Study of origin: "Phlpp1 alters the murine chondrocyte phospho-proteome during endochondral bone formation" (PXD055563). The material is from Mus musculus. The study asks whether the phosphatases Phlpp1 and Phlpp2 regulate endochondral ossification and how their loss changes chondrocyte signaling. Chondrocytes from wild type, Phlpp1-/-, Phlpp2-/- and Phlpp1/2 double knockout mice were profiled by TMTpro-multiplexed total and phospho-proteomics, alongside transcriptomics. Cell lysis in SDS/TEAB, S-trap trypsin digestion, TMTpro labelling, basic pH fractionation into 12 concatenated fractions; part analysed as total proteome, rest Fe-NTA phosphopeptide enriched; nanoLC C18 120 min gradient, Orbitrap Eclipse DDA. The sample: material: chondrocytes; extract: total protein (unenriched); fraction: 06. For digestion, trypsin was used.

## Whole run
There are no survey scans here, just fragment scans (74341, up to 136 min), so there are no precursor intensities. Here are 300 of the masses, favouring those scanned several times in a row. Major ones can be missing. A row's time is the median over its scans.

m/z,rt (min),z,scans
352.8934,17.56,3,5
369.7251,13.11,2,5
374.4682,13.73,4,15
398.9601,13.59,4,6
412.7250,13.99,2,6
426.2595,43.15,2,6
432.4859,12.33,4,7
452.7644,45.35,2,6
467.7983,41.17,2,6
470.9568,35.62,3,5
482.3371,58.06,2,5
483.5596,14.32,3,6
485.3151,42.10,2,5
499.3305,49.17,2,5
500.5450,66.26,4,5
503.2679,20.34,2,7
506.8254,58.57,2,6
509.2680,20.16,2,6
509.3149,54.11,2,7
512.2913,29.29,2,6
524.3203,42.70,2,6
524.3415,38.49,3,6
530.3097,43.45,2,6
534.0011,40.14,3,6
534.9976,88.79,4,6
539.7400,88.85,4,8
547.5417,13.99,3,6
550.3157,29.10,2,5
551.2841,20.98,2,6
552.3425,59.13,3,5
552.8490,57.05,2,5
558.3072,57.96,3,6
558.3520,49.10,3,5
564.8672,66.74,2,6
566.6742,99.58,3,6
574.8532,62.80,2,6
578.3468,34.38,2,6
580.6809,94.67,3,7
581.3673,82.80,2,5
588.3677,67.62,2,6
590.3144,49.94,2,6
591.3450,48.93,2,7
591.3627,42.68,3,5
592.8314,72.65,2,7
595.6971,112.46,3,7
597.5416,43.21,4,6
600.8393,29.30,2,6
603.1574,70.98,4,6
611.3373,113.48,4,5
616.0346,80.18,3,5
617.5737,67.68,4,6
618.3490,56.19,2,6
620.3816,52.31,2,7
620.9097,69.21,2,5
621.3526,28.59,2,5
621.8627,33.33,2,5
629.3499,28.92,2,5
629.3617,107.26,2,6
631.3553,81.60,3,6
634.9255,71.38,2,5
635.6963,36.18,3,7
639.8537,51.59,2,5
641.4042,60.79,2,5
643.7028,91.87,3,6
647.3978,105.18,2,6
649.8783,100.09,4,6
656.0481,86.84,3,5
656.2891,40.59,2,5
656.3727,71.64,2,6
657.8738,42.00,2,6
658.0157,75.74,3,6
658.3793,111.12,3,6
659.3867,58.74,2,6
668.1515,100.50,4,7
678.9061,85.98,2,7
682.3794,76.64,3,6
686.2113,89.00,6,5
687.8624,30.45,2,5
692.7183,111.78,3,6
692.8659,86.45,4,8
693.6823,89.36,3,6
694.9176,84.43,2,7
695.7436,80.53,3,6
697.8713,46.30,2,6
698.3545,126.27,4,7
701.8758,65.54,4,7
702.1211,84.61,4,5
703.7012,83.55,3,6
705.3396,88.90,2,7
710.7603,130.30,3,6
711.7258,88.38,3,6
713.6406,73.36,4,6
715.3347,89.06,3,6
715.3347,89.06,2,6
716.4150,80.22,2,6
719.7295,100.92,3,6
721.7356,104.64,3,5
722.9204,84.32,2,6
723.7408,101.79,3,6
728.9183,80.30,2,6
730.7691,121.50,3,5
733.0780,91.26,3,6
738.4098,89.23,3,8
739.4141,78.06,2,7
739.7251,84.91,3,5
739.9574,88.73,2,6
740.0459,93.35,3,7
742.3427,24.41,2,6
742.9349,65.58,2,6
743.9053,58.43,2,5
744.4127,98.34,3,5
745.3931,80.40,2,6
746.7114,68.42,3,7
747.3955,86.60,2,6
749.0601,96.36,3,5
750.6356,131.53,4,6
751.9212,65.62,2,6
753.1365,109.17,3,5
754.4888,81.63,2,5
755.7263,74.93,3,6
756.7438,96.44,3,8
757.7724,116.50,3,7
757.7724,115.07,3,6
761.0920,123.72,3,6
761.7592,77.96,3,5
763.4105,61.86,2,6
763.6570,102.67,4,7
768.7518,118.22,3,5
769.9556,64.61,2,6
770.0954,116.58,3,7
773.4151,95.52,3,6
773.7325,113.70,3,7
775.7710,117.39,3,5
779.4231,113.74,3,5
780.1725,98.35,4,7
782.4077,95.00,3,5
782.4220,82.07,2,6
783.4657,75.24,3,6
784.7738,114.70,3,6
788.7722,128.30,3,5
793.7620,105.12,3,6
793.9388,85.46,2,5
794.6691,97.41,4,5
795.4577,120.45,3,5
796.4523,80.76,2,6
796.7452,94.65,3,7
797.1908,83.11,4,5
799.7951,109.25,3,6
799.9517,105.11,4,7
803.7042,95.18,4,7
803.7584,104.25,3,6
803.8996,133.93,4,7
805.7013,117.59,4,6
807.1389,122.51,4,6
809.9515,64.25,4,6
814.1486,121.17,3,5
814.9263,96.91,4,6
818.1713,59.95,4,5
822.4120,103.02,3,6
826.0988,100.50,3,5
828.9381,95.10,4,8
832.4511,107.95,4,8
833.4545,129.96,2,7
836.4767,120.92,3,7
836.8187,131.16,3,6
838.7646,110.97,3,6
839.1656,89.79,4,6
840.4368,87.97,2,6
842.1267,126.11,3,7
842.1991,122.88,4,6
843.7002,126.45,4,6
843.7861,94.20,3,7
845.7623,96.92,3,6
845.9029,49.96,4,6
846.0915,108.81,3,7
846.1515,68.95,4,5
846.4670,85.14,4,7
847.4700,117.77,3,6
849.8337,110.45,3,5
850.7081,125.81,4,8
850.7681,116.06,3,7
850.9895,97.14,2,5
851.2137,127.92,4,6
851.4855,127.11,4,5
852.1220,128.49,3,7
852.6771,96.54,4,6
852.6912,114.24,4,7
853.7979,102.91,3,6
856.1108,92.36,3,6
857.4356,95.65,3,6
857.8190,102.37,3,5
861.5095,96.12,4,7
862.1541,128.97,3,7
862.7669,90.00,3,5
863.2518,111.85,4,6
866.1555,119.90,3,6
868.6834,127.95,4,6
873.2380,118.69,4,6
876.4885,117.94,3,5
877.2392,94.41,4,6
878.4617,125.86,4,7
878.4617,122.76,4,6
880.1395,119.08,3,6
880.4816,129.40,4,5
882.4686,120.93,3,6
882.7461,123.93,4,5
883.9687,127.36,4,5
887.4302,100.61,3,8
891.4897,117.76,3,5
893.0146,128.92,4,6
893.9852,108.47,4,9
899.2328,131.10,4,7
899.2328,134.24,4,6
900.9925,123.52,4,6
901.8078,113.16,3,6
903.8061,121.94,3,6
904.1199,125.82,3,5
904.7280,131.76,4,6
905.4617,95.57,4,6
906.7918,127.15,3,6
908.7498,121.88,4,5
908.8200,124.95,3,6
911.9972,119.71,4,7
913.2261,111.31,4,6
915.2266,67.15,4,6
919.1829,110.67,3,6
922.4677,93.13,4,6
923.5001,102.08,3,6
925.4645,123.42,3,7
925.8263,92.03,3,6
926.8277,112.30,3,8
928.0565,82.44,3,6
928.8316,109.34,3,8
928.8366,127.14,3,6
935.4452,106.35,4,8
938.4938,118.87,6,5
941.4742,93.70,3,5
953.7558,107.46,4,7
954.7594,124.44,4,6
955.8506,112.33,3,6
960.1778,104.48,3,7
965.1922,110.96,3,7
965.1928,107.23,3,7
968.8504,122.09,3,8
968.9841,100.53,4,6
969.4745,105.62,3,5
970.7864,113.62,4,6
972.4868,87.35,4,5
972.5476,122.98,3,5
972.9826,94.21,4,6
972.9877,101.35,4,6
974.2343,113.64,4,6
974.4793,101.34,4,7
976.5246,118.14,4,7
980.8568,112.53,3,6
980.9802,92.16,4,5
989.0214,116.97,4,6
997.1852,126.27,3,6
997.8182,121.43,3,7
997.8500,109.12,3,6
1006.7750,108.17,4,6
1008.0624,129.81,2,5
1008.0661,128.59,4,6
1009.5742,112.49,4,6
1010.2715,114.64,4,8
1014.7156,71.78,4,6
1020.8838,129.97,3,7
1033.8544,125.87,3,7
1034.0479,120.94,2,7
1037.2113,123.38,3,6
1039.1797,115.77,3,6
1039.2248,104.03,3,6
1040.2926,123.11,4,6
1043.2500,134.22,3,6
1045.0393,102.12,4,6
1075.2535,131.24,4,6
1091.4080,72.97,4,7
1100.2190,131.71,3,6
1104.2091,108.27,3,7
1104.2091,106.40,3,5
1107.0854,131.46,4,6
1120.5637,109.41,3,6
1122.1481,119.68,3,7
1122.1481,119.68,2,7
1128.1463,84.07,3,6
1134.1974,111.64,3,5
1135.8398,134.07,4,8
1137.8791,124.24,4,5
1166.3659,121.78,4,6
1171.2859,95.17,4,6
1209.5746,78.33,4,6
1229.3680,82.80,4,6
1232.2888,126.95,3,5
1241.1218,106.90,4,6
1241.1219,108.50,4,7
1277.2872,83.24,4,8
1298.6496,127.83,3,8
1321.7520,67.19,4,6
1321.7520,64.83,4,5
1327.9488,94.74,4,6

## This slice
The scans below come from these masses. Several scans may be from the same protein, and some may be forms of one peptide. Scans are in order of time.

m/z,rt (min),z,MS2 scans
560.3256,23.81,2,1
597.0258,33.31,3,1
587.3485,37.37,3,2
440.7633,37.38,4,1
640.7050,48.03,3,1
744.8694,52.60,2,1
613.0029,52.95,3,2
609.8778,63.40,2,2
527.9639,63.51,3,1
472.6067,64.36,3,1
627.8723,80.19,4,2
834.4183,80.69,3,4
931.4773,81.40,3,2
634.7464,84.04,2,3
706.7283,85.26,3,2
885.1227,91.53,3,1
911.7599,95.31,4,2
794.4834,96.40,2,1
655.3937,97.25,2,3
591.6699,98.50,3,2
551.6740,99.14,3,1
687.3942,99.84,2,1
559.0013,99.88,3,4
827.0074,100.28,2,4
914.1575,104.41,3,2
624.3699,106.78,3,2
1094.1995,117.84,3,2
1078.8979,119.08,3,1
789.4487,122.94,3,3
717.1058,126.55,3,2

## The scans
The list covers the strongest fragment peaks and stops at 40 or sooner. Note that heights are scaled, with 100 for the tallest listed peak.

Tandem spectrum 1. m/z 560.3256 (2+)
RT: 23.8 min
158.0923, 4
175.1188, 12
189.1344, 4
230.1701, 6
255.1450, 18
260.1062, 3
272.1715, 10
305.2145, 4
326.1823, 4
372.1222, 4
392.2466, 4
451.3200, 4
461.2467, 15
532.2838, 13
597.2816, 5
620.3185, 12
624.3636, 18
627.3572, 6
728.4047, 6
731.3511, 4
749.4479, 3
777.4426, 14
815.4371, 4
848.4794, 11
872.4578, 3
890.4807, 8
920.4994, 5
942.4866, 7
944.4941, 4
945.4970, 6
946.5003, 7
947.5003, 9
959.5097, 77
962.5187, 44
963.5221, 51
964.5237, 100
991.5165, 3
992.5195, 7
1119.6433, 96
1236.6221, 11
Matched peaks: y1-NH3 = 158.0923; y1 = 175.1188; y2-NH3 = 255.1450; y2 = 272.1715; intact tag = 305.2145; y3-NH3 = 326.1823; a6 = 749.4479; b6 = 777.4426; b7 = 848.4794; parent = 1119.6433
Best match: [TMTpro]-ASSGLGAPR - leaning, 70% or [TMTpro]-SASGLGAPR - doubtful, 20%
The order of two neighbouring residues is in doubt.
From: Zinc finger CCCH type containing 7B (Zc3h7b, F8VPP8), if the peptide is right

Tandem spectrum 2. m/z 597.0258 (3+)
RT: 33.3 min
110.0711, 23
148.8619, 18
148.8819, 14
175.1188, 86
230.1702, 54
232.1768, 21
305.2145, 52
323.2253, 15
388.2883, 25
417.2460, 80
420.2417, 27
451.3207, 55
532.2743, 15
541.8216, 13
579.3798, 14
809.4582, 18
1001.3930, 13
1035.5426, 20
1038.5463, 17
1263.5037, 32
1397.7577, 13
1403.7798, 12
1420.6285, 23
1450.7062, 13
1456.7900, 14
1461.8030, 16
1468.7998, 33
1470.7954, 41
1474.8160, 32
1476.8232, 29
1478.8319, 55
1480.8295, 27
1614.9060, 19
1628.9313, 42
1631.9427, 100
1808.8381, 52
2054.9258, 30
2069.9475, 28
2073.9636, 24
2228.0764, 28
Matched peaks: intact tag = 305.2145; y1 = 451.3207; b4++ = 541.8216; y2 = 579.3798
Best match: [TMTpro]-SK[TMTpro]EEQQK[TMTpro] - fairly confident, 90%
From: Small ribosomal subunit protein uS5m (Mrps5, Q99N87)

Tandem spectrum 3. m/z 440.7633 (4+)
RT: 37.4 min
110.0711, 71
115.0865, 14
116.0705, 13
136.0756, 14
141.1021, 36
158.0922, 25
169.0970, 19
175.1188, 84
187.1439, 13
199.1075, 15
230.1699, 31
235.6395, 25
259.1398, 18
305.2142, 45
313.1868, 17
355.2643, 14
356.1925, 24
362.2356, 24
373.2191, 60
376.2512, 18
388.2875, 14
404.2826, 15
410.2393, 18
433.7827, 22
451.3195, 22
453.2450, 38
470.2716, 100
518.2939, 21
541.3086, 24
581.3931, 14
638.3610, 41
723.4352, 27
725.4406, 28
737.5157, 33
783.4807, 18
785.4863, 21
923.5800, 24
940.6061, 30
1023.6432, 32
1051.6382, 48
Matched peaks: int(AP-CO) = 141.1021; y1-NH3 = 158.0922; int(AP) = 169.0970; y1 = 175.1188; int(PT) = 199.1075; y4++ = 235.6395; y2-NH3 = 259.1398; intact tag = 305.2142; y3-NH3 = 356.1925; y3 = 373.2191; b2++ = 433.7827; y4-NH3 = 453.2450; y4 = 470.2716; y5 = 541.3086; y6 = 638.3610; b1 = 737.5157; b3 = 923.5800; a4 = 1023.6432; b4 = 1051.6382
Best match: [TMTpro]-K[TMTpro]EGQAPAPPTR - confident, 99%
From: Scinderin (Scin, Q60604)

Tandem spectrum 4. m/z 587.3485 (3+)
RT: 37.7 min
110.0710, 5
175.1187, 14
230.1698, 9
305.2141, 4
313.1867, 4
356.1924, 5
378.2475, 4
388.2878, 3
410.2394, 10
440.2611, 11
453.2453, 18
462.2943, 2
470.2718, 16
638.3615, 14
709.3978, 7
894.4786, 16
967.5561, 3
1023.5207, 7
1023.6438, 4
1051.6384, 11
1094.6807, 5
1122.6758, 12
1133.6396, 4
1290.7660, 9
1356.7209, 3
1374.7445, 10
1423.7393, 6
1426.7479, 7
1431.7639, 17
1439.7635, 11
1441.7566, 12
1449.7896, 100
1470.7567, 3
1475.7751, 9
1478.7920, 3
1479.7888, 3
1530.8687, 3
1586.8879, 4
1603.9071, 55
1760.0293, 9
The same neutral mass as scan 3, in a different charge state and at about the same time. The peaks in common include scan 3's b4, y1, y4 and y6.
Matched peaks: y1 = 175.1187; intact tag = 305.2141; y3-NH3 = 356.1924; y4-NH3 = 453.2453; b3++ = 462.2943; y4 = 470.2718; y6 = 638.3615; y7 = 709.3978; y9 = 894.4786; y10 = 1023.5207; a4 = 1023.6438; b4 = 1051.6384; a5 = 1094.6807; b5 = 1122.6758; b7 = 1290.7660; parent = 1760.0293
Best match: [TMTpro]-K[TMTpro]EGQAPAPPTR - confident, 99%
From: Scinderin (Scin, Q60604)

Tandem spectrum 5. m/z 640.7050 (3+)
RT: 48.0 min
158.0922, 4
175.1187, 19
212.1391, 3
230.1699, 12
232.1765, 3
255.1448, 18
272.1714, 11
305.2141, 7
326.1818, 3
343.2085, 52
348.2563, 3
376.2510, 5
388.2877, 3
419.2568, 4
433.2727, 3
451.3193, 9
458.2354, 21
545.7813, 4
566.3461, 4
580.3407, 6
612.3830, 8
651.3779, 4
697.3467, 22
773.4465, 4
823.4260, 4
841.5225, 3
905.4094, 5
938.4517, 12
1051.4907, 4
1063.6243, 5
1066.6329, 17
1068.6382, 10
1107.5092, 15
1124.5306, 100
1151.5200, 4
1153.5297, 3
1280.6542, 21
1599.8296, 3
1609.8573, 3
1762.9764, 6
Matched peaks: intact tag = 305.2141; b1 = 419.2568; y1 = 451.3193; y2 = 566.3461; y5++ = 612.3830; b3 = 697.3467
Best match: [TMTpro]-NYDPQK[TMTpro]DK[TMTpro] - fairly confident, 90%
From: Large ribosomal subunit protein uL1 (Rpl10a, P53026)

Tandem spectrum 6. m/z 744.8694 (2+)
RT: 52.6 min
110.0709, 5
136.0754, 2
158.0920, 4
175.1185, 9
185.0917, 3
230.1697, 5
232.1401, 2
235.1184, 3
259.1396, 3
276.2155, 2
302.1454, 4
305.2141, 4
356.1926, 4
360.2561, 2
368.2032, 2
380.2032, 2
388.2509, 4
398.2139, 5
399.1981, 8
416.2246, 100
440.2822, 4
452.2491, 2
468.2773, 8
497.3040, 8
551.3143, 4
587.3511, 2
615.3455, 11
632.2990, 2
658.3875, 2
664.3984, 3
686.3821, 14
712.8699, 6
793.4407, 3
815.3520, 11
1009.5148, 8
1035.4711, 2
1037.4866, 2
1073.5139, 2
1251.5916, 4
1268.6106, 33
Matched peaks: immonium Y = 136.0754; y1-NH3 = 158.0920; y1 = 175.1185; int(PS) = 185.0917; y2 = 232.1401; y3-NH3 = 302.1454; intact tag = 305.2141; y4-H2O = 398.2139; y4-NH3 = 399.1981; y4 = 416.2246; b1 = 452.2491; b2-CH4SO = 551.3143; y6 = 632.2990; b3-CH4SO = 664.3984; parent-CH4SO++ = 712.8699; b4-CH4SO = 793.4407; b6-CH4SO = 1009.5148; y9 = 1037.4866; b6 = 1073.5139
Best match: [TMTpro]-M[Oxidation]YLETDPSGR - confident, 99%
From: Scinderin (Scin, Q60604)

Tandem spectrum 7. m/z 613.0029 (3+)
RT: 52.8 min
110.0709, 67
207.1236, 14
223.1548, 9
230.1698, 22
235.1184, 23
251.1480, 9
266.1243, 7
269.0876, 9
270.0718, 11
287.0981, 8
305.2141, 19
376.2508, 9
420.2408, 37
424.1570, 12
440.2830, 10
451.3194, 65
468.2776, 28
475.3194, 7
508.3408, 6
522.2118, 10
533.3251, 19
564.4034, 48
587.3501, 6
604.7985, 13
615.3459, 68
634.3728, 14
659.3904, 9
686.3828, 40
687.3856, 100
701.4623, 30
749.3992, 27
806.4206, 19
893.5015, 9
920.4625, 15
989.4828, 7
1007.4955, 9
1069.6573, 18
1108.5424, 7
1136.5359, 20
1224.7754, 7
Matched peaks: immonium H = 110.0709; int(HL-CO) = 223.1548; int(HL) = 251.1480; int(DGN) = 287.0981; intact tag = 305.2141; b1 = 420.2408; y1 = 451.3194; b2 = 533.3251; y2 = 564.4034; b3 = 634.3728; y3 = 701.4623; b4 = 749.3992; b5 = 806.4206; b6 = 920.4625; b7-H2O = 989.4828; b7 = 1007.4955; a8 = 1108.5424; b8 = 1136.5359
Best match: [TMTpro]-DITDGNSEHLK[TMTpro] - confident, 99%
From: Vesicular integral-membrane protein VIP36 (Lman2, Q9DBH5)

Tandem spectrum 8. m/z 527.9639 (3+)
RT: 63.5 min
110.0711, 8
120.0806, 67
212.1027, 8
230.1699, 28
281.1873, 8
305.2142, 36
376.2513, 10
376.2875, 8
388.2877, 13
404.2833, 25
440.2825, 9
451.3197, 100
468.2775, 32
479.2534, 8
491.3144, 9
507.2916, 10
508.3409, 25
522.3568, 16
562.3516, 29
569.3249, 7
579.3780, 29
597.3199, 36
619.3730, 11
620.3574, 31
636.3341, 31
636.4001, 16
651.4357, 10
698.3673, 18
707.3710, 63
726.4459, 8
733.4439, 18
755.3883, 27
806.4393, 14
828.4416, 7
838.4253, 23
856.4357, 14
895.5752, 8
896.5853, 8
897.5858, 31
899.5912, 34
Matched peaks: immonium F = 120.0806; intact tag = 305.2142; a1 = 440.2825; y1 = 451.3197; b1 = 468.2775; y2-NH3 = 562.3516; a2 = 569.3249; y2 = 579.3780; b2 = 597.3199; b3 = 698.3673; y3 = 726.4459; b4 = 755.3883; a5 = 828.4416; b5-H2O = 838.4253; b5 = 856.4357
Best match: [TMTpro]-YETGTFQK[TMTpro] - confident, 99%
From: Thymidylate kinase (Dtymk, P97930)

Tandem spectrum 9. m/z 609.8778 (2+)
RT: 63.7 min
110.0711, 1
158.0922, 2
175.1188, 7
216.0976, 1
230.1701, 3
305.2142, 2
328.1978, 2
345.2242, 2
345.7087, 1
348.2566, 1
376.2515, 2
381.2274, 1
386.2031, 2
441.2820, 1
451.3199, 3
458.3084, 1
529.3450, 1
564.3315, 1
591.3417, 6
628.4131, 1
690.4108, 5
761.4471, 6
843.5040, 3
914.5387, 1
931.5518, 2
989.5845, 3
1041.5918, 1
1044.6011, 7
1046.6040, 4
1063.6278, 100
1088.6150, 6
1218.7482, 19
Matched peaks: y1-NH3 = 158.0922; y1 = 175.1188; intact tag = 305.2142; y3-NH3 = 328.1978; y3 = 345.2242; a1 = 348.2566; b1 = 376.2515; int(SQVA) = 386.2031; y4-NH3 = 441.2820; y4 = 458.3084; y5 = 529.3450; b3 = 591.3417; y6 = 628.4131; b4 = 690.4108; b5 = 761.4471; y8 = 843.5040; b7 = 931.5518; parent = 1218.7482
Best match: [TMTpro]-ASQVAIGIR - confident, 99%
From: Scinderin (Scin, Q60604)

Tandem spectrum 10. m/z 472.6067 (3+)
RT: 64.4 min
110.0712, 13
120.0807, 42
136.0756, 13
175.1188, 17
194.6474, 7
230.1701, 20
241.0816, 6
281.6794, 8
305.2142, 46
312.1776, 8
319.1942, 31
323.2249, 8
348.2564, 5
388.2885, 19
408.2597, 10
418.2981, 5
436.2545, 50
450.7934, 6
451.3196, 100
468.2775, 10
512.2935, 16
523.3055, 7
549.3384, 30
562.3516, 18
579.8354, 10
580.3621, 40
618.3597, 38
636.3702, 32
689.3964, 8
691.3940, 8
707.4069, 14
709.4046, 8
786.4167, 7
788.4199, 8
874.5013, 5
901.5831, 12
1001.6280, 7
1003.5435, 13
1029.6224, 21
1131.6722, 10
Matched peaks: y2-H2O++ = 281.6794; intact tag = 305.2142; a1 = 408.2597; b1 = 436.2545; y1 = 451.3196; b2 = 549.3384; y2-H2O = 562.3516; y2 = 580.3621; b3-H2O = 618.3597; b3 = 636.3702; b4-H2O = 689.3964; y3-H2O = 691.3940; b4 = 707.4069; y3 = 709.4046
Best match: [TMTpro]-MLSAEEK[TMTpro] - confident, 99%
From: Hemoglobin fetal subunit beta (P02081, Bos taurus) (or a close relative), a common contaminant

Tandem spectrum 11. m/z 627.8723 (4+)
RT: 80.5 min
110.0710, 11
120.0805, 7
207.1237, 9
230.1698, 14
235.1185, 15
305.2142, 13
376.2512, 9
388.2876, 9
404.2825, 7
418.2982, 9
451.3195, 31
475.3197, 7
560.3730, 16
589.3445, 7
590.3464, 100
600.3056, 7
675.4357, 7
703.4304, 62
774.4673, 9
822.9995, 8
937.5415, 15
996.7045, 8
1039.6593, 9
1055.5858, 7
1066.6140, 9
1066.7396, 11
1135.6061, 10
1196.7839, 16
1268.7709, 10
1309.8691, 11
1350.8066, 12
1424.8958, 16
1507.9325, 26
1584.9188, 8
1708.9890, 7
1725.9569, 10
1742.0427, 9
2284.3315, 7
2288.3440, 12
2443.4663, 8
Matched peaks: immonium H = 110.0710; int(PH-CO) = 207.1237; int(PH) = 235.1185; intact tag = 305.2142; b1 = 376.2512; y1 = 451.3195; b2 = 475.3197; b3 = 590.3464; b8++ = 600.3056; a4 = 675.4357; b4 = 703.4304; b6 = 937.5415; y3 = 996.7045; b8-CH4SO = 1135.6061; y5 = 1196.7839; y6 = 1309.8691; y7 = 1424.8958; y8-CH4SO = 1507.9325; y9 = 1708.9890; y10-CH4SO = 1742.0427
Best match: [TMTpro]-AVDIPHM[Oxidation]DIEALK[TMTpro]K[TMTpro] - confident, 99%
From: Large ribosomal subunit protein uL1 (Rpl10a, P53026)

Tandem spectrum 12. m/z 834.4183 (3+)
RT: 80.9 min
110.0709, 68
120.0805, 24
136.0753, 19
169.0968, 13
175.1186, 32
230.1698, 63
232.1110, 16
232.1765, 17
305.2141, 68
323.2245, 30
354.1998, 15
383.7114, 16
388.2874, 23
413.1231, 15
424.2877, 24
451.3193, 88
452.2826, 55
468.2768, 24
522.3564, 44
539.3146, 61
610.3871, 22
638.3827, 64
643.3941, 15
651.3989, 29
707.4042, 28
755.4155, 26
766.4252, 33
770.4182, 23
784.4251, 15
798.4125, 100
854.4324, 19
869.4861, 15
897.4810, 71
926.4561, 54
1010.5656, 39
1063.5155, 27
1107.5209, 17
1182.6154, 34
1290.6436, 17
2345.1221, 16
Matched peaks: immonium H = 110.0709; immonium F = 120.0805; intact tag = 305.2141; int(HC[Carbamidomethyl]D) = 413.1231; a1 = 424.2877; y1 = 451.3193; b1 = 452.2826; y2 = 522.3564; b2 = 539.3146; a3 = 610.3871; b3 = 638.3827; y3 = 651.3989; y4 = 766.4252; a4 = 770.4182; b4 = 798.4125; a5 = 869.4861; b5 = 897.4810; y5 = 926.4561; b6 = 1010.5656; y6 = 1063.5155; b8 = 1182.6154
Best match: [TMTpro]-FSVC[Carbamidomethyl]VLGDQQHC[Carbamidomethyl]DEAK[TMTpro] - confident, 99%
From: a variant or close relative of Large ribosomal subunit protein uL1 (Rpl10a, P53026)

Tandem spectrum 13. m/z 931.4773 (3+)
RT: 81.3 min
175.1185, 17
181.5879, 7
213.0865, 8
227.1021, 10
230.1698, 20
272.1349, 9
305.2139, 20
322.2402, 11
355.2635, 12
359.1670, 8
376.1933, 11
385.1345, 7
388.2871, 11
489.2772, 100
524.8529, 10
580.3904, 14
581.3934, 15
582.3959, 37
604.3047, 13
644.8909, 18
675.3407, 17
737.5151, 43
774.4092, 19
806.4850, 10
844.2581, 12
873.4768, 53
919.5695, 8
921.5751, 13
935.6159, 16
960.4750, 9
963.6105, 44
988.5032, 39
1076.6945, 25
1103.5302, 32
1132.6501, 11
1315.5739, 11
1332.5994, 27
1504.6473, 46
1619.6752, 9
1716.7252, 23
Matched peaks: y1 = 175.1185; int(PD) = 213.0865; int(PE) = 227.1021; y2-NH3 = 272.1349; intact tag = 305.2139; y3-NH3 = 359.1670; y3 = 376.1933; int(PDGD) = 385.1345; y4 = 489.2772; y5 = 604.3047; b6++ = 644.8909; y6 = 675.3407; b1 = 737.5151; y7 = 774.4092; y8 = 873.4768; a3 = 935.6159; b12++ = 960.4750; b3 = 963.6105; y9 = 988.5032; b4 = 1076.6945; y10 = 1103.5302; y12-NH3 = 1315.5739; y12 = 1332.5994; y14 = 1504.6473; y15 = 1619.6752; y16 = 1716.7252
Best match: [TMTpro]-K[TMTpro]PELPDGDNDDDVVADISNR - confident, 99%
From: Scinderin (Scin, Q60604)

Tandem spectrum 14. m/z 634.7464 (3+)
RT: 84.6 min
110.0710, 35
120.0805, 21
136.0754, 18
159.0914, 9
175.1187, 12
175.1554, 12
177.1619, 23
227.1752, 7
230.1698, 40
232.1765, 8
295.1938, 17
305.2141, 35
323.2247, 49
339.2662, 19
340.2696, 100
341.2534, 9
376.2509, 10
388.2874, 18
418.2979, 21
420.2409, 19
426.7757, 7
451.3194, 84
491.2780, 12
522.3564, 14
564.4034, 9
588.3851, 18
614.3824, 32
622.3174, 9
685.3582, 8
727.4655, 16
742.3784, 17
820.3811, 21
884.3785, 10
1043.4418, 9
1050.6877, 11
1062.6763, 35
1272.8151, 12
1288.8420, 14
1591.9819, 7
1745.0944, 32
Matched peaks: immonium Y = 136.0754; intact tag = 305.2141; b1 = 420.2409; b2++ = 426.7757; y1 = 451.3194; b5++ = 588.3851; y2 = 614.3824; y3 = 727.4655; y6 = 1050.6877; b4 = 1062.6763; b6 = 1288.8420
Best match: [TMTpro]-DK[TMTpro]PLIIYK[TMTpro] - confident, 99%
From: Scinderin (Scin, Q60604)

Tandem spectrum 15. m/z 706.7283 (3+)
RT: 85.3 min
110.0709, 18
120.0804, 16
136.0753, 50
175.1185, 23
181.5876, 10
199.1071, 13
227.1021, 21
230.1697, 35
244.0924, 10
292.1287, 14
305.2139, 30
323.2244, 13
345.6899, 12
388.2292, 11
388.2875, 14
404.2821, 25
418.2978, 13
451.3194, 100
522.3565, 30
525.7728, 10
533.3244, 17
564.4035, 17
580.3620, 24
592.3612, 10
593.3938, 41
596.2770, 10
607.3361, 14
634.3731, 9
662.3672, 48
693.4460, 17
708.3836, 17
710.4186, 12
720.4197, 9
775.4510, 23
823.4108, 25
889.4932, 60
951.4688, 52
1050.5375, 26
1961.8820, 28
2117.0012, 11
Matched peaks: immonium Y = 136.0753; intact tag = 305.2139; y1 = 451.3194; y2 = 522.3565; y3 = 593.3938; b3 = 607.3361; b4 = 708.3836; b5 = 823.4108; b6 = 951.4688; b7 = 1050.5375
Best match: [TMTpro]-NSTTDQVYQAIAAK[TMTpro] - confident, 99%
From: Sorting nexin-27 (Snx27, Q3UHD6)

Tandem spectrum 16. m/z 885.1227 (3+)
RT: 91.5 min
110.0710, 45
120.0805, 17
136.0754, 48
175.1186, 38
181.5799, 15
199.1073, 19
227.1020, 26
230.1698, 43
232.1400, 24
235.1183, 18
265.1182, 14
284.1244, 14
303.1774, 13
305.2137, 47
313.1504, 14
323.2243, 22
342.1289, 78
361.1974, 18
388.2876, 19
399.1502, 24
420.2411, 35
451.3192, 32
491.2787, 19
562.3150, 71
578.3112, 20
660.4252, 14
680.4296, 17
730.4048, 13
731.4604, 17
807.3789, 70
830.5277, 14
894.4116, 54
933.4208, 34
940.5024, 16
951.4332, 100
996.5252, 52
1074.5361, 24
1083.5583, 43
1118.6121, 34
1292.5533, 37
Matched peaks: y1 = 175.1186; intact tag = 305.2137; int(PSQ) = 313.1504; y2 = 361.1974; b1 = 420.2411; b2 = 491.2787; b3 = 562.3150; b5 = 730.4048; y9 = 996.5252; b8 = 1074.5361; y10 = 1083.5583
Best match: [TMTpro]-DAAPASQEPSQALSPPAGLAEWR - fairly confident, 90%
From: Acyl-coenzyme A diphosphatase NUDT19 (Nudt19, P11930)

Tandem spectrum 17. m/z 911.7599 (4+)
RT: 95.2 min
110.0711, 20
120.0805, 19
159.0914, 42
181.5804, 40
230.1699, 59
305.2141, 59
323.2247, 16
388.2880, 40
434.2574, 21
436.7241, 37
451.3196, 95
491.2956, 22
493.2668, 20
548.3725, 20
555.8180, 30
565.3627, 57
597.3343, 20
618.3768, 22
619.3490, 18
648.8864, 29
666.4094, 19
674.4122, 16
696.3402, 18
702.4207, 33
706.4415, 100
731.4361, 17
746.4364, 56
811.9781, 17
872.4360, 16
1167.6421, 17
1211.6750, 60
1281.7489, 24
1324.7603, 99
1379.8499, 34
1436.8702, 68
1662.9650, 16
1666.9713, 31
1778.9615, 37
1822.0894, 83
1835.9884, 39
Matched peaks: immonium W = 159.0914; intact tag = 305.2141; y1 = 451.3196; b3++ = 491.2956; b4++ = 555.8180; b5-H2O++ = 597.3343; int(PGSK[TMTpro]) = 674.4122; y4 = 706.4415; y10++ = 811.9781; b5 = 1211.6750; b6 = 1324.7603; y8 = 1379.8499; y9 = 1436.8702; b10 = 1778.9615; b11 = 1835.9884
Best match: [TMTpro]-DK[TMTpro]EETLPLEDGWWGPGSK[TMTpro]PSAK[TMTpro] - confident, 99%
From: Epoxide hydrolase 1 (Ephx1, Q9D379)

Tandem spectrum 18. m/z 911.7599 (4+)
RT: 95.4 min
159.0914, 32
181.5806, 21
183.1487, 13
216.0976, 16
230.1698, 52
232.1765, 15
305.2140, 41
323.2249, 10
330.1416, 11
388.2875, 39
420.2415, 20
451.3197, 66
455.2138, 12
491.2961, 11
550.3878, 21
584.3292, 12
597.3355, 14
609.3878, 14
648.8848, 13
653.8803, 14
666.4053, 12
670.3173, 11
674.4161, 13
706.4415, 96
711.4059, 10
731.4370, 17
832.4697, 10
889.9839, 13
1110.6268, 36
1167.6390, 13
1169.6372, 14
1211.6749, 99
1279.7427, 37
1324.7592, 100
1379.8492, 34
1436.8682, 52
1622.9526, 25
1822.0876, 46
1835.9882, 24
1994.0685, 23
Same precursor as scan 17 and at about the same time. The peaks in common include scan 17's b3++, b5, b6, b11, y1, y4, y8 and y9.
Matched peaks: immonium W = 159.0914; intact tag = 305.2140; b1 = 420.2415; y1 = 451.3197; int(PLED) = 455.2138; b3++ = 491.2961; b5-H2O++ = 597.3355; y3 = 609.3878; b6-H2O++ = 653.8803; int(PGSK[TMTpro]) = 674.4161; y4 = 706.4415; b7++ = 711.4059; b9++ = 832.4697; b10++ = 889.9839; b4 = 1110.6268; b5 = 1211.6749; b6 = 1324.7592; y8 = 1379.8492; y9 = 1436.8682; y10 = 1622.9526; b11 = 1835.9882
Best match: [TMTpro]-DK[TMTpro]EETLPLEDGWWGPGSK[TMTpro]PSAK[TMTpro] - confident, 99%
From: Epoxide hydrolase 1 (Ephx1, Q9D379)

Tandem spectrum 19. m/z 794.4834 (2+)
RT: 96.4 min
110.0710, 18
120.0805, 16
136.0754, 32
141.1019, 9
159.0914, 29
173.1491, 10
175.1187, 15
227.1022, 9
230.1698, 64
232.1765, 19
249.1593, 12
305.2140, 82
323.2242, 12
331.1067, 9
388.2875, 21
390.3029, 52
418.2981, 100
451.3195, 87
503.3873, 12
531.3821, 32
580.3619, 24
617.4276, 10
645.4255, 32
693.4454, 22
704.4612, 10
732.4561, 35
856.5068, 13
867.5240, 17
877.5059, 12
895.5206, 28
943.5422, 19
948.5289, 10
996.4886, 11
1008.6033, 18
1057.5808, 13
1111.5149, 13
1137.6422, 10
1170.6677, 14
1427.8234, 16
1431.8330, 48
Matched peaks: immonium Y = 136.0754; intact tag = 305.2140; a1 = 390.3029; b1 = 418.2981; y1 = 451.3195; a2 = 503.3873; b2 = 531.3821; y2 = 580.3619; a3 = 617.4276; b3 = 645.4255; y3 = 693.4454; a4 = 704.4612; b4 = 732.4561; y4 = 856.5068; a5 = 867.5240; b5-H2O = 877.5059; b5 = 895.5206; y5 = 943.5422; b6 = 1008.6033; y6 = 1057.5808; b7 = 1137.6422; y7 = 1170.6677
Best match: [TMTpro]-LLNSYLEK[TMTpro] - confident, 99%
From: Thymidylate kinase (Dtymk, P97930)

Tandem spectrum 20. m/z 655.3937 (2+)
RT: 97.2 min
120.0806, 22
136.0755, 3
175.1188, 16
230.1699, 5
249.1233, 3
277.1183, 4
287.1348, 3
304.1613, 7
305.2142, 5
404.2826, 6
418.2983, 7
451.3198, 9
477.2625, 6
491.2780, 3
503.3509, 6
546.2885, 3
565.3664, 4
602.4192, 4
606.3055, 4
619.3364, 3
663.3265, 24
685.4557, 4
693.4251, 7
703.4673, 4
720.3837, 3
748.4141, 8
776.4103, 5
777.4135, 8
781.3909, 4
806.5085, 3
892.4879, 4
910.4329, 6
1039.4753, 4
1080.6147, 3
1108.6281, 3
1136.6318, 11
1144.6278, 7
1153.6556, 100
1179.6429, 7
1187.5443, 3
Matched peaks: immonium F = 120.0806; y1 = 175.1188; y2-NH3 = 287.1348; y2 = 304.1613; intact tag = 305.2142; b1 = 418.2983; b2 = 565.3664; b3 = 693.4251; b4 = 806.5085; y7 = 892.4879
Best match: [TMTpro]-LFQLTVER - confident, 99%
From: Vesicular integral-membrane protein VIP36 (Lman2, Q9DBH5)

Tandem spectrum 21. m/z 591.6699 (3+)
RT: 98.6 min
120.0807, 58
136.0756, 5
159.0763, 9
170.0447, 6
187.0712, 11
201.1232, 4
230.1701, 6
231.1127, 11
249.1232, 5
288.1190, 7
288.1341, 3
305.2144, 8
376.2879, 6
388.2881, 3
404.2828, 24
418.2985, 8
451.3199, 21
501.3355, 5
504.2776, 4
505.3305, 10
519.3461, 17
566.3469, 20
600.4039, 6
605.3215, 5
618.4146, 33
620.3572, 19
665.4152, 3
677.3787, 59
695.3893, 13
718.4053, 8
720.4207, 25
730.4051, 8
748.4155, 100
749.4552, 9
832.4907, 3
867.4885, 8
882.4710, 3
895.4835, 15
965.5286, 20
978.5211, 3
Matched peaks: intact tag = 305.2144; b1 = 418.2985; y1 = 451.3199; b2-H2O = 501.3355; b2 = 519.3461; y2 = 566.3469; b3-H2O = 600.4039; b3 = 618.4146; y3-H2O = 677.3787; y3 = 695.3893; b4 = 749.4552; b5-H2O = 832.4907; b6 = 965.5286
Best match: [TMTpro]-LTVMTDLEDK[TMTpro] - confident, 99%
From: Vesicular integral-membrane protein VIP36 (Lman2, Q9DBH5)

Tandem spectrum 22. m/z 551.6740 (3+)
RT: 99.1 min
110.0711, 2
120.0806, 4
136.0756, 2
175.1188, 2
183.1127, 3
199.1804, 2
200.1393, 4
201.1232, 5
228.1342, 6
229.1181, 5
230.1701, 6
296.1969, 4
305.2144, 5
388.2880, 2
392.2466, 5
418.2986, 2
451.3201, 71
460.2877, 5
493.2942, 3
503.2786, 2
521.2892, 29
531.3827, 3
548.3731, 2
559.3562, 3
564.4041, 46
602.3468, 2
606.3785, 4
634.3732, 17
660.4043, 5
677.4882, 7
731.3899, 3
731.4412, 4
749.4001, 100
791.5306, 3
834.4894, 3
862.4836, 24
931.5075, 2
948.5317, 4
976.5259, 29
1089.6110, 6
Matched peaks: int(LN-CO) = 200.1393; int(ID-CO) = 201.1232; int(LN) = 228.1342; int(ID) = 229.1181; intact tag = 305.2144; b1 = 392.2466; y1 = 451.3201; a2 = 493.2942; b2-H2O = 503.2786; b2 = 521.2892; y2 = 564.4041; a3 = 606.3785; b3 = 634.3732; y3 = 677.4882; b4-H2O = 731.3899; b4 = 749.4001; y4 = 791.5306; a5 = 834.4894; b5 = 862.4836; a6 = 948.5317; b6 = 976.5259; b7 = 1089.6110
Best match: [TMTpro]-SEIDLNLIK[TMTpro] - confident, 99%
From: Annexin A8 (Anxa8, O35640)

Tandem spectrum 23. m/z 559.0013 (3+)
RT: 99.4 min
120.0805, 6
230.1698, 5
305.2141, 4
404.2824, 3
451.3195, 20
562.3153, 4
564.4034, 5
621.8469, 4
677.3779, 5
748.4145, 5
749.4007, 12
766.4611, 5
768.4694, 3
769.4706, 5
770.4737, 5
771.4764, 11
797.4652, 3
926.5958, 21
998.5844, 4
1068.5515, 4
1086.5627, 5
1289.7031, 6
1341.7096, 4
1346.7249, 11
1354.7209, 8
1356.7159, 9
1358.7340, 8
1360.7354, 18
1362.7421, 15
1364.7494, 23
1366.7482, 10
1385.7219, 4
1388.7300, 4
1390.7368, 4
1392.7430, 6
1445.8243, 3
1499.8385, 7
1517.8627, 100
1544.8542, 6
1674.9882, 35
Matched peaks: no ion series assigned
Best match: no reliable match

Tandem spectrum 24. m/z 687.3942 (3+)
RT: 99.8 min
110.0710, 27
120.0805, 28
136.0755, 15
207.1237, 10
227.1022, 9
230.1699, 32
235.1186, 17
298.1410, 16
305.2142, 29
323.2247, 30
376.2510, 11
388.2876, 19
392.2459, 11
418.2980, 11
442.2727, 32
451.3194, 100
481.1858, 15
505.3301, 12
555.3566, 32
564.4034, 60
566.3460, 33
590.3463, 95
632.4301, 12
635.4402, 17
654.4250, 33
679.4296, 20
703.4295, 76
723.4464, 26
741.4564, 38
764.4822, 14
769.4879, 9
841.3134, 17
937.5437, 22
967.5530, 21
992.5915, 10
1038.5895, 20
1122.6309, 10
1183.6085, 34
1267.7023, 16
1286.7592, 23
Relative to scan 11, the neutral mass is about 448.30 Da lighter. Shared peaks include that scan's b1, b3, b4, b6 and y1.
Matched peaks: immonium H = 110.0710; int(PH-CO) = 207.1237; int(PH) = 235.1186; intact tag = 305.2142; b1 = 376.2510; y1 = 451.3194; int(PHMD) = 481.1858; y2 = 564.4034; b3 = 590.3463; y3 = 635.4402; b4 = 703.4295; y4 = 764.4822; b6 = 937.5437; y6 = 992.5915; b8 = 1183.6085
Best match: [TMTpro]-AVDIPHMDIEALK[TMTpro] - confident, 99%
From: Large ribosomal subunit protein uL1 (Rpl10a, P53026)

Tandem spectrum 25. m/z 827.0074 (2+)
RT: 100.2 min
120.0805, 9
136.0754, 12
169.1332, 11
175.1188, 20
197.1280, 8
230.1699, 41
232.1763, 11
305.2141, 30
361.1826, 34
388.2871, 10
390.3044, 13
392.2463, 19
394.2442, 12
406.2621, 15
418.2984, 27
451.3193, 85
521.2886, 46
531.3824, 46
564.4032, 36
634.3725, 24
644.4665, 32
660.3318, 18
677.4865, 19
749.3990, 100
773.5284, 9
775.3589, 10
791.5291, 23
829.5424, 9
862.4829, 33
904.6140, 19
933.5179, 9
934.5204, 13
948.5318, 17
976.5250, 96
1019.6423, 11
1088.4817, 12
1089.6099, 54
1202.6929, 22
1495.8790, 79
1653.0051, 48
The same neutral mass as scan 22, in a different charge state. Recurring here: scan 22's b4, b5, b6, b7, y1, y2, y3 and y4.
Matched peaks: intact tag = 305.2141; b1 = 392.2463; y1 = 451.3193; b2 = 521.2886; y2 = 564.4032; b3 = 634.3725; y3 = 677.4865; b4 = 749.3990; y4 = 791.5291; b5 = 862.4829; y5 = 904.6140; a6 = 948.5318; b6 = 976.5250; y6 = 1019.6423; b7 = 1089.6099; b8 = 1202.6929; parent = 1653.0051
Best match: [TMTpro]-SEIDLNLIK[TMTpro] - confident, 99%
From: Annexin A8 (Anxa8, O35640)

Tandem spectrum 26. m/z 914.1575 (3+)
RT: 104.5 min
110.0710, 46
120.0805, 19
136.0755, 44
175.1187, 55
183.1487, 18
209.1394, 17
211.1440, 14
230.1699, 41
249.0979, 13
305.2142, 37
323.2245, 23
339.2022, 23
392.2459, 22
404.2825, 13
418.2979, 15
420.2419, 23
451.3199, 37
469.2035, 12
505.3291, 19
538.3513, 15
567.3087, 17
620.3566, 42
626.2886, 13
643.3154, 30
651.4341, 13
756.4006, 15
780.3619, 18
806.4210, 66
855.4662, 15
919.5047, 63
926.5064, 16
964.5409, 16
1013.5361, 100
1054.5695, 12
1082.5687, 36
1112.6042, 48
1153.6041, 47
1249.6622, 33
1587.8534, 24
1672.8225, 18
Matched peaks: immonium H = 110.0710; immonium Y = 136.0755; y1 = 175.1187; int(PL-CO) = 183.1487; int(PL) = 211.1440; intact tag = 305.2142; int(PLQ) = 339.2022; b1 = 392.2459; int(PGGAAD) = 469.2035; b2 = 505.3291; b3 = 620.3566; y7-NH3 = 626.2886; y7 = 643.3154; y8 = 756.4006; b5 = 806.4210; y9 = 855.4662; b6 = 919.5047; y10 = 926.5064; y11 = 1013.5361; a7 = 1054.5695; b7 = 1082.5687; y12 = 1112.6042; b8 = 1153.6041; y13 = 1249.6622; y16 = 1587.8534
Best match: [TMTpro]-SIN[Deamidated]GELYAPLQHVSAVLPGGAADR - confident, 99%
From: Sorting nexin-27 (Snx27, Q3UHD6)

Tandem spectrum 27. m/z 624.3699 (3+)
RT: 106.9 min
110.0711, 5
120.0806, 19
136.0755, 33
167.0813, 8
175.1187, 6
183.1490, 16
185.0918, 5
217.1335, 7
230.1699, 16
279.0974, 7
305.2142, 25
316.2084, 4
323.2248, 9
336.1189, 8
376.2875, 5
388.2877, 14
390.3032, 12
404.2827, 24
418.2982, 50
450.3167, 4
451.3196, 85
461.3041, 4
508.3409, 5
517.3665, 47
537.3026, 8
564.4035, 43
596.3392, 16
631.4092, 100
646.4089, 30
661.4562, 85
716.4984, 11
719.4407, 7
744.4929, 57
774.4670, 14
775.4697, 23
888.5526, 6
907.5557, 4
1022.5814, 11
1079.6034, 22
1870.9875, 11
Matched peaks: immonium Y = 136.0755; int(YD) = 279.0974; intact tag = 305.2142; int(YDG) = 336.1189; a1 = 390.3032; b1 = 418.2982; y1 = 451.3196; b2 = 517.3665; y2 = 564.4035; b3 = 631.4092; y3 = 661.4562; a4 = 716.4984; b4 = 744.4929; y4-NH3 = 775.4697; b5 = 907.5557; b6 = 1022.5814; b7 = 1079.6034
Best match: [TMTpro]-LVNIYDGMPLK[TMTpro] - confident, 99%
From: Exostosin-like 2 (Extl2, Q9ES89)

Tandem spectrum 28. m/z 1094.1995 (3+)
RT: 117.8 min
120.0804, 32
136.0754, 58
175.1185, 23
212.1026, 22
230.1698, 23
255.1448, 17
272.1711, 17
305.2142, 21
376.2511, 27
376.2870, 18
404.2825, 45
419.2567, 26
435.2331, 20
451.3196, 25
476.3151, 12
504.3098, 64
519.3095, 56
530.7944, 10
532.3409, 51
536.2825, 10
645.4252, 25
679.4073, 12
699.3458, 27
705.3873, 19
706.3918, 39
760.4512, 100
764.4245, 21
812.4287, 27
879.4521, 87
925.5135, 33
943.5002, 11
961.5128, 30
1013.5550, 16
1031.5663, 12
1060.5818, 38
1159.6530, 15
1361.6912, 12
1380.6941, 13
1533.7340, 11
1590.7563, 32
Matched peaks: immonium F = 120.0804; immonium Y = 136.0754; y1 = 175.1185; y2-NH3 = 255.1448; y2 = 272.1711; intact tag = 305.2142; a1 = 376.2870; b1 = 404.2825; y3 = 435.2331; b2 = 532.3409; y4 = 536.2825; b3 = 645.4252; y5 = 699.3458; b4 = 760.4512; y6 = 812.4287; y7 = 925.5135; b7-H2O = 1013.5550; b7 = 1031.5663; y10 = 1361.6912; b10 = 1380.6941; y12 = 1533.7340; y13 = 1590.7563
Best match: [TMTpro]-VQIDPSSYGEFYGGDC[Carbamidomethyl]YIILYTYPR - confident, 99%
From: Scinderin (Scin, Q60604)

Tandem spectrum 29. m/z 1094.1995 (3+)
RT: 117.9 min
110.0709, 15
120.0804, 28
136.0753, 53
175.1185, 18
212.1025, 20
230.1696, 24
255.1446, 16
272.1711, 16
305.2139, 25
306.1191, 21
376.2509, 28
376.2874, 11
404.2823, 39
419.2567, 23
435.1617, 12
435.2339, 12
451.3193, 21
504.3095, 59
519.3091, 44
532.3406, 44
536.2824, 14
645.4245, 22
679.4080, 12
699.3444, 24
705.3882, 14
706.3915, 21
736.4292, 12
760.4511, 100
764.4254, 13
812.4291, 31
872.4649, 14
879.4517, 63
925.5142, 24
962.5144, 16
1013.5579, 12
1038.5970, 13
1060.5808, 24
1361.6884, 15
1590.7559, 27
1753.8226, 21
The same precursor as scan 28 and at about the same time. Shared peaks include that scan's y2, y3, y4, y5, y6, y7, y10 and y13.
Matched peaks: immonium F = 120.0804; immonium Y = 136.0753; y1 = 175.1185; y2-NH3 = 255.1446; y2 = 272.1711; intact tag = 305.2139; a1 = 376.2874; b1 = 404.2823; y3 = 435.2339; b2 = 532.3406; y4 = 536.2824; b3 = 645.4245; y5 = 699.3444; b4 = 760.4511; y6 = 812.4291; y7 = 925.5142; b7-H2O = 1013.5579; y8 = 1038.5970; y10 = 1361.6884; y13 = 1590.7559; y14 = 1753.8226
Best match: [TMTpro]-VQIDPSSYGEFYGGDC[Carbamidomethyl]YIILYTYPR - confident, 99%
From: Scinderin (Scin, Q60604)

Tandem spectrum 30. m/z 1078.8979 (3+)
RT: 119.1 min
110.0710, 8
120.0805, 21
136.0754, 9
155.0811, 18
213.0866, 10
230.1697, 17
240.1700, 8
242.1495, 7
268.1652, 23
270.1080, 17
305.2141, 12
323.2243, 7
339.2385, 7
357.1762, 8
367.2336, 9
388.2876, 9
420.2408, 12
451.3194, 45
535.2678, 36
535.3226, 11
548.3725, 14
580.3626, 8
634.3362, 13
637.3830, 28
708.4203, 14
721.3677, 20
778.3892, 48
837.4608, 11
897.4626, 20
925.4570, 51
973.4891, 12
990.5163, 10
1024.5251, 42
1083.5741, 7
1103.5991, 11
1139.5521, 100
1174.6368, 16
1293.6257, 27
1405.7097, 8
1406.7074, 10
Matched peaks: immonium H = 110.0710; immonium F = 120.0805; int(PG) = 155.0811; int(DP) = 213.0866; int(LQ) = 242.1495; int(PGL) = 268.1652; int(DPG) = 270.1080; intact tag = 305.2141; int(LQD) = 357.1762; int(PGLV) = 367.2336; b1 = 420.2408; y1 = 451.3194; b2 = 535.2678; y2 = 580.3626; b3 = 634.3362; y3 = 637.3830; y4 = 708.4203; b4 = 721.3677; b5 = 778.3892; y5 = 837.4608; a6 = 897.4626; b6 = 925.4570; y6-NH3 = 973.4891; y6 = 990.5163; b7 = 1024.5251; y7 = 1103.5991; b8 = 1139.5521; y8 = 1174.6368; b10 = 1293.6257; b11 = 1406.7074
Best match: [TMTpro]-DDVSGFVDPGLVLQDAQALH[Oxidation]EAGEK[TMTpro] - fairly confident, 90%
From: Annexin A8 (Anxa8, O35640)

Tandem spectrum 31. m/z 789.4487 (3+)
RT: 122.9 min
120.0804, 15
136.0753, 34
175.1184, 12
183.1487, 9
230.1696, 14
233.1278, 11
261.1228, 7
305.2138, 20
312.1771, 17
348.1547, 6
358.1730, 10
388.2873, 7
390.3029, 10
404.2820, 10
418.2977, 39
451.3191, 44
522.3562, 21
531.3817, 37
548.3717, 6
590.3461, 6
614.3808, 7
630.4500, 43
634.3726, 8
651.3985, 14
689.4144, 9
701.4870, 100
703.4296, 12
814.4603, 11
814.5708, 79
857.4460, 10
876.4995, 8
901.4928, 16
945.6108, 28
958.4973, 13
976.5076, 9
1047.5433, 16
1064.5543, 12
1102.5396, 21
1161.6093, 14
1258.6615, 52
Matched peaks: immonium Y = 136.0753; int(YP-CO) = 233.1278; int(YP) = 261.1228; intact tag = 305.2138; int(PYS) = 348.1547; int(YPP) = 358.1730; a1 = 390.3029; b1 = 418.2977; y1 = 451.3191; y2 = 522.3562; b2 = 531.3817; b3 = 630.4500; y3-NH3 = 634.3726; y3 = 651.3985; b4 = 701.4870; y4 = 814.4603; b5 = 814.5708; y5 = 901.4928; b6 = 945.6108; y6 = 1064.5543; y7 = 1161.6093; y8 = 1258.6615
Best match: [TMTpro]-LIVALMYPPYSYEAK[TMTpro] - confident, 99%
From: Annexin A8 (Anxa8, O35640)

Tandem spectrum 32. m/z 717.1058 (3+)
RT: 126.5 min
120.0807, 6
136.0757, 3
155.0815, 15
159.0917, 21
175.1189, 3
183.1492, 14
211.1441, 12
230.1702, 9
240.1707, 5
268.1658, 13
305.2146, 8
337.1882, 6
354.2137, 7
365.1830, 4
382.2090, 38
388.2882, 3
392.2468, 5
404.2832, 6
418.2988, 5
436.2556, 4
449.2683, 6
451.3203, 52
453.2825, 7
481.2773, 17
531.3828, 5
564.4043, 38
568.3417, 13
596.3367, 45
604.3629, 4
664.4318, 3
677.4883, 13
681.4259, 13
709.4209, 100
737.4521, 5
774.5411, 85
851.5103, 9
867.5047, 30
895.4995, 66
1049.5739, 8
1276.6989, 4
Matched peaks: immonium F = 120.0807; int(PG) = 155.0815; immonium W = 159.0917; int(PL-CO) = 183.1492; int(PL) = 211.1441; int(PGL) = 268.1658; intact tag = 305.2146; int(PGLN) = 382.2090; b1 = 392.2468; b2 = 449.2683; y1 = 451.3203; int(PGLNV) = 481.2773; y2 = 564.4043; a3 = 568.3417; b3 = 596.3367; y3 = 677.4883; a4 = 681.4259; b4 = 709.4209; y4 = 774.5411; a5 = 867.5047; b5 = 895.4995; b7 = 1049.5739; b9 = 1276.6989
Best match: [TMTpro]-SGFLWPGLNVPLIK[TMTpro] - confident, 99%
From: Small ribosomal subunit protein uS5m (Mrps5, Q99N87)

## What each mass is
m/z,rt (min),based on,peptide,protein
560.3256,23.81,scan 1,[TMTpro]-ASSGLGAPR (uncertain),"Zc3h7b, if the peptide is right"
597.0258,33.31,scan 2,[TMTpro]-SK[TMTpro]EEQQK[TMTpro],Mrps5
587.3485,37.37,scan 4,[TMTpro]-K[TMTpro]EGQAPAPPTR,Scin
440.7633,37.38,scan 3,[TMTpro]-K[TMTpro]EGQAPAPPTR,Scin
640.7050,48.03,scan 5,[TMTpro]-NYDPQK[TMTpro]DK[TMTpro],Rpl10a
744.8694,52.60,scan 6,[TMTpro]-M[Oxidation]YLETDPSGR,Scin
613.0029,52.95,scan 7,[TMTpro]-DITDGNSEHLK[TMTpro],Lman2
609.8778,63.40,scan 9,[TMTpro]-ASQVAIGIR,Scin
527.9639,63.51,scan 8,[TMTpro]-YETGTFQK[TMTpro],Dtymk
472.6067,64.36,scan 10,[TMTpro]-MLSAEEK[TMTpro],"Hemoglobin fetal subunit beta (P02081) of Bos taurus (or a close relative), a contaminant"
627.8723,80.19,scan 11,[TMTpro]-AVDIPHM[Oxidation]DIEALK[TMTpro]K[TMTpro],Rpl10a
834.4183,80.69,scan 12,[TMTpro]-FSVC[Carbamidomethyl]VLGDQQHC[Carbamidomethyl]DEAK[TMTpro],a variant or close relative of Rpl10a
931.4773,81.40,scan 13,[TMTpro]-K[TMTpro]PELPDGDNDDDVVADISNR,Scin
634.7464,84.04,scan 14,[TMTpro]-DK[TMTpro]PLIIYK[TMTpro],Scin
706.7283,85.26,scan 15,[TMTpro]-NSTTDQVYQAIAAK[TMTpro],Snx27
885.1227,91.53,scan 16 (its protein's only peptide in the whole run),[TMTpro]-DAAPASQEPSQALSPPAGLAEWR,Nudt19 (rests on one peptide)
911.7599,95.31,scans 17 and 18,[TMTpro]-DK[TMTpro]EETLPLEDGWWGPGSK[TMTpro]PSAK[TMTpro],Ephx1
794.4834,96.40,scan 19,[TMTpro]-LLNSYLEK[TMTpro],Dtymk
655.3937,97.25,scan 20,[TMTpro]-LFQLTVER,Lman2
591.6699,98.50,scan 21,[TMTpro]-LTVMTDLEDK[TMTpro],Lman2
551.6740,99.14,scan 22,[TMTpro]-SEIDLNLIK[TMTpro],Anxa8
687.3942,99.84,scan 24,[TMTpro]-AVDIPHMDIEALK[TMTpro],Rpl10a
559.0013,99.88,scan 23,unlabelled,-
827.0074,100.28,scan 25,[TMTpro]-SEIDLNLIK[TMTpro],Anxa8
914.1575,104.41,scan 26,[TMTpro]-SIN[Deamidated]GELYAPLQHVSAVLPGGAADR,Snx27
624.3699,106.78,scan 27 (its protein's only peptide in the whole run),[TMTpro]-LVNIYDGMPLK[TMTpro],Extl2 (rests on one peptide)
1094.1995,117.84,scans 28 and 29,[TMTpro]-VQIDPSSYGEFYGGDC[Carbamidomethyl]YIILYTYPR,Scin
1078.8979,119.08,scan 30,[TMTpro]-DDVSGFVDPGLVLQDAQALH[Oxidation]EAGEK[TMTpro],Anxa8
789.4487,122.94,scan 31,[TMTpro]-LIVALMYPPYSYEAK[TMTpro],Anxa8
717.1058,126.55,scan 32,[TMTpro]-SGFLWPGLNVPLIK[TMTpro],Mrps5

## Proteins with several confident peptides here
- Scans 2 and 32: 2 peptides of Small ribosomal subunit protein uS5m (Mrps5, Q99N87). These scans cover residues 139-152 and 163-169 of its 432 residues.
- Scans 3, 4, 6, 9, 13, 14, 28 and 29: 6 peptides of Scinderin (Scin, Q60604). These scans cover residues 190-198, 227-246, 409-433, 488-495, 501-511 and 676-685 of its 715 residues.
- Scans 5, 11, 12 and 24: 4 peptides of Large ribosomal subunit protein uL1 (Rpl10a, P53026) or of its close relatives.
- Scans 7, 20 and 21: 3 peptides of Vesicular integral-membrane protein VIP36 (Lman2, Q9DBH5). These scans cover residues 47-57, 226-235 and 275-282 of its 358 residues.
- Scans 8 and 19: 2 peptides of Thymidylate kinase (Dtymk, P97930). These scans cover residues 52-59 and 151-158 of its 212 residues.
- Scans 15 and 26: 2 peptides of Sorting nexin-27 (Snx27, Q3UHD6). These scans cover residues 67-90 and 292-305 of its 539 residues.
- Scans 22, 25, 30 and 31: 3 peptides of Annexin A8 (Anxa8, O35640). These scans cover residues 86-100, 168-192 and 284-292 of its 327 residues.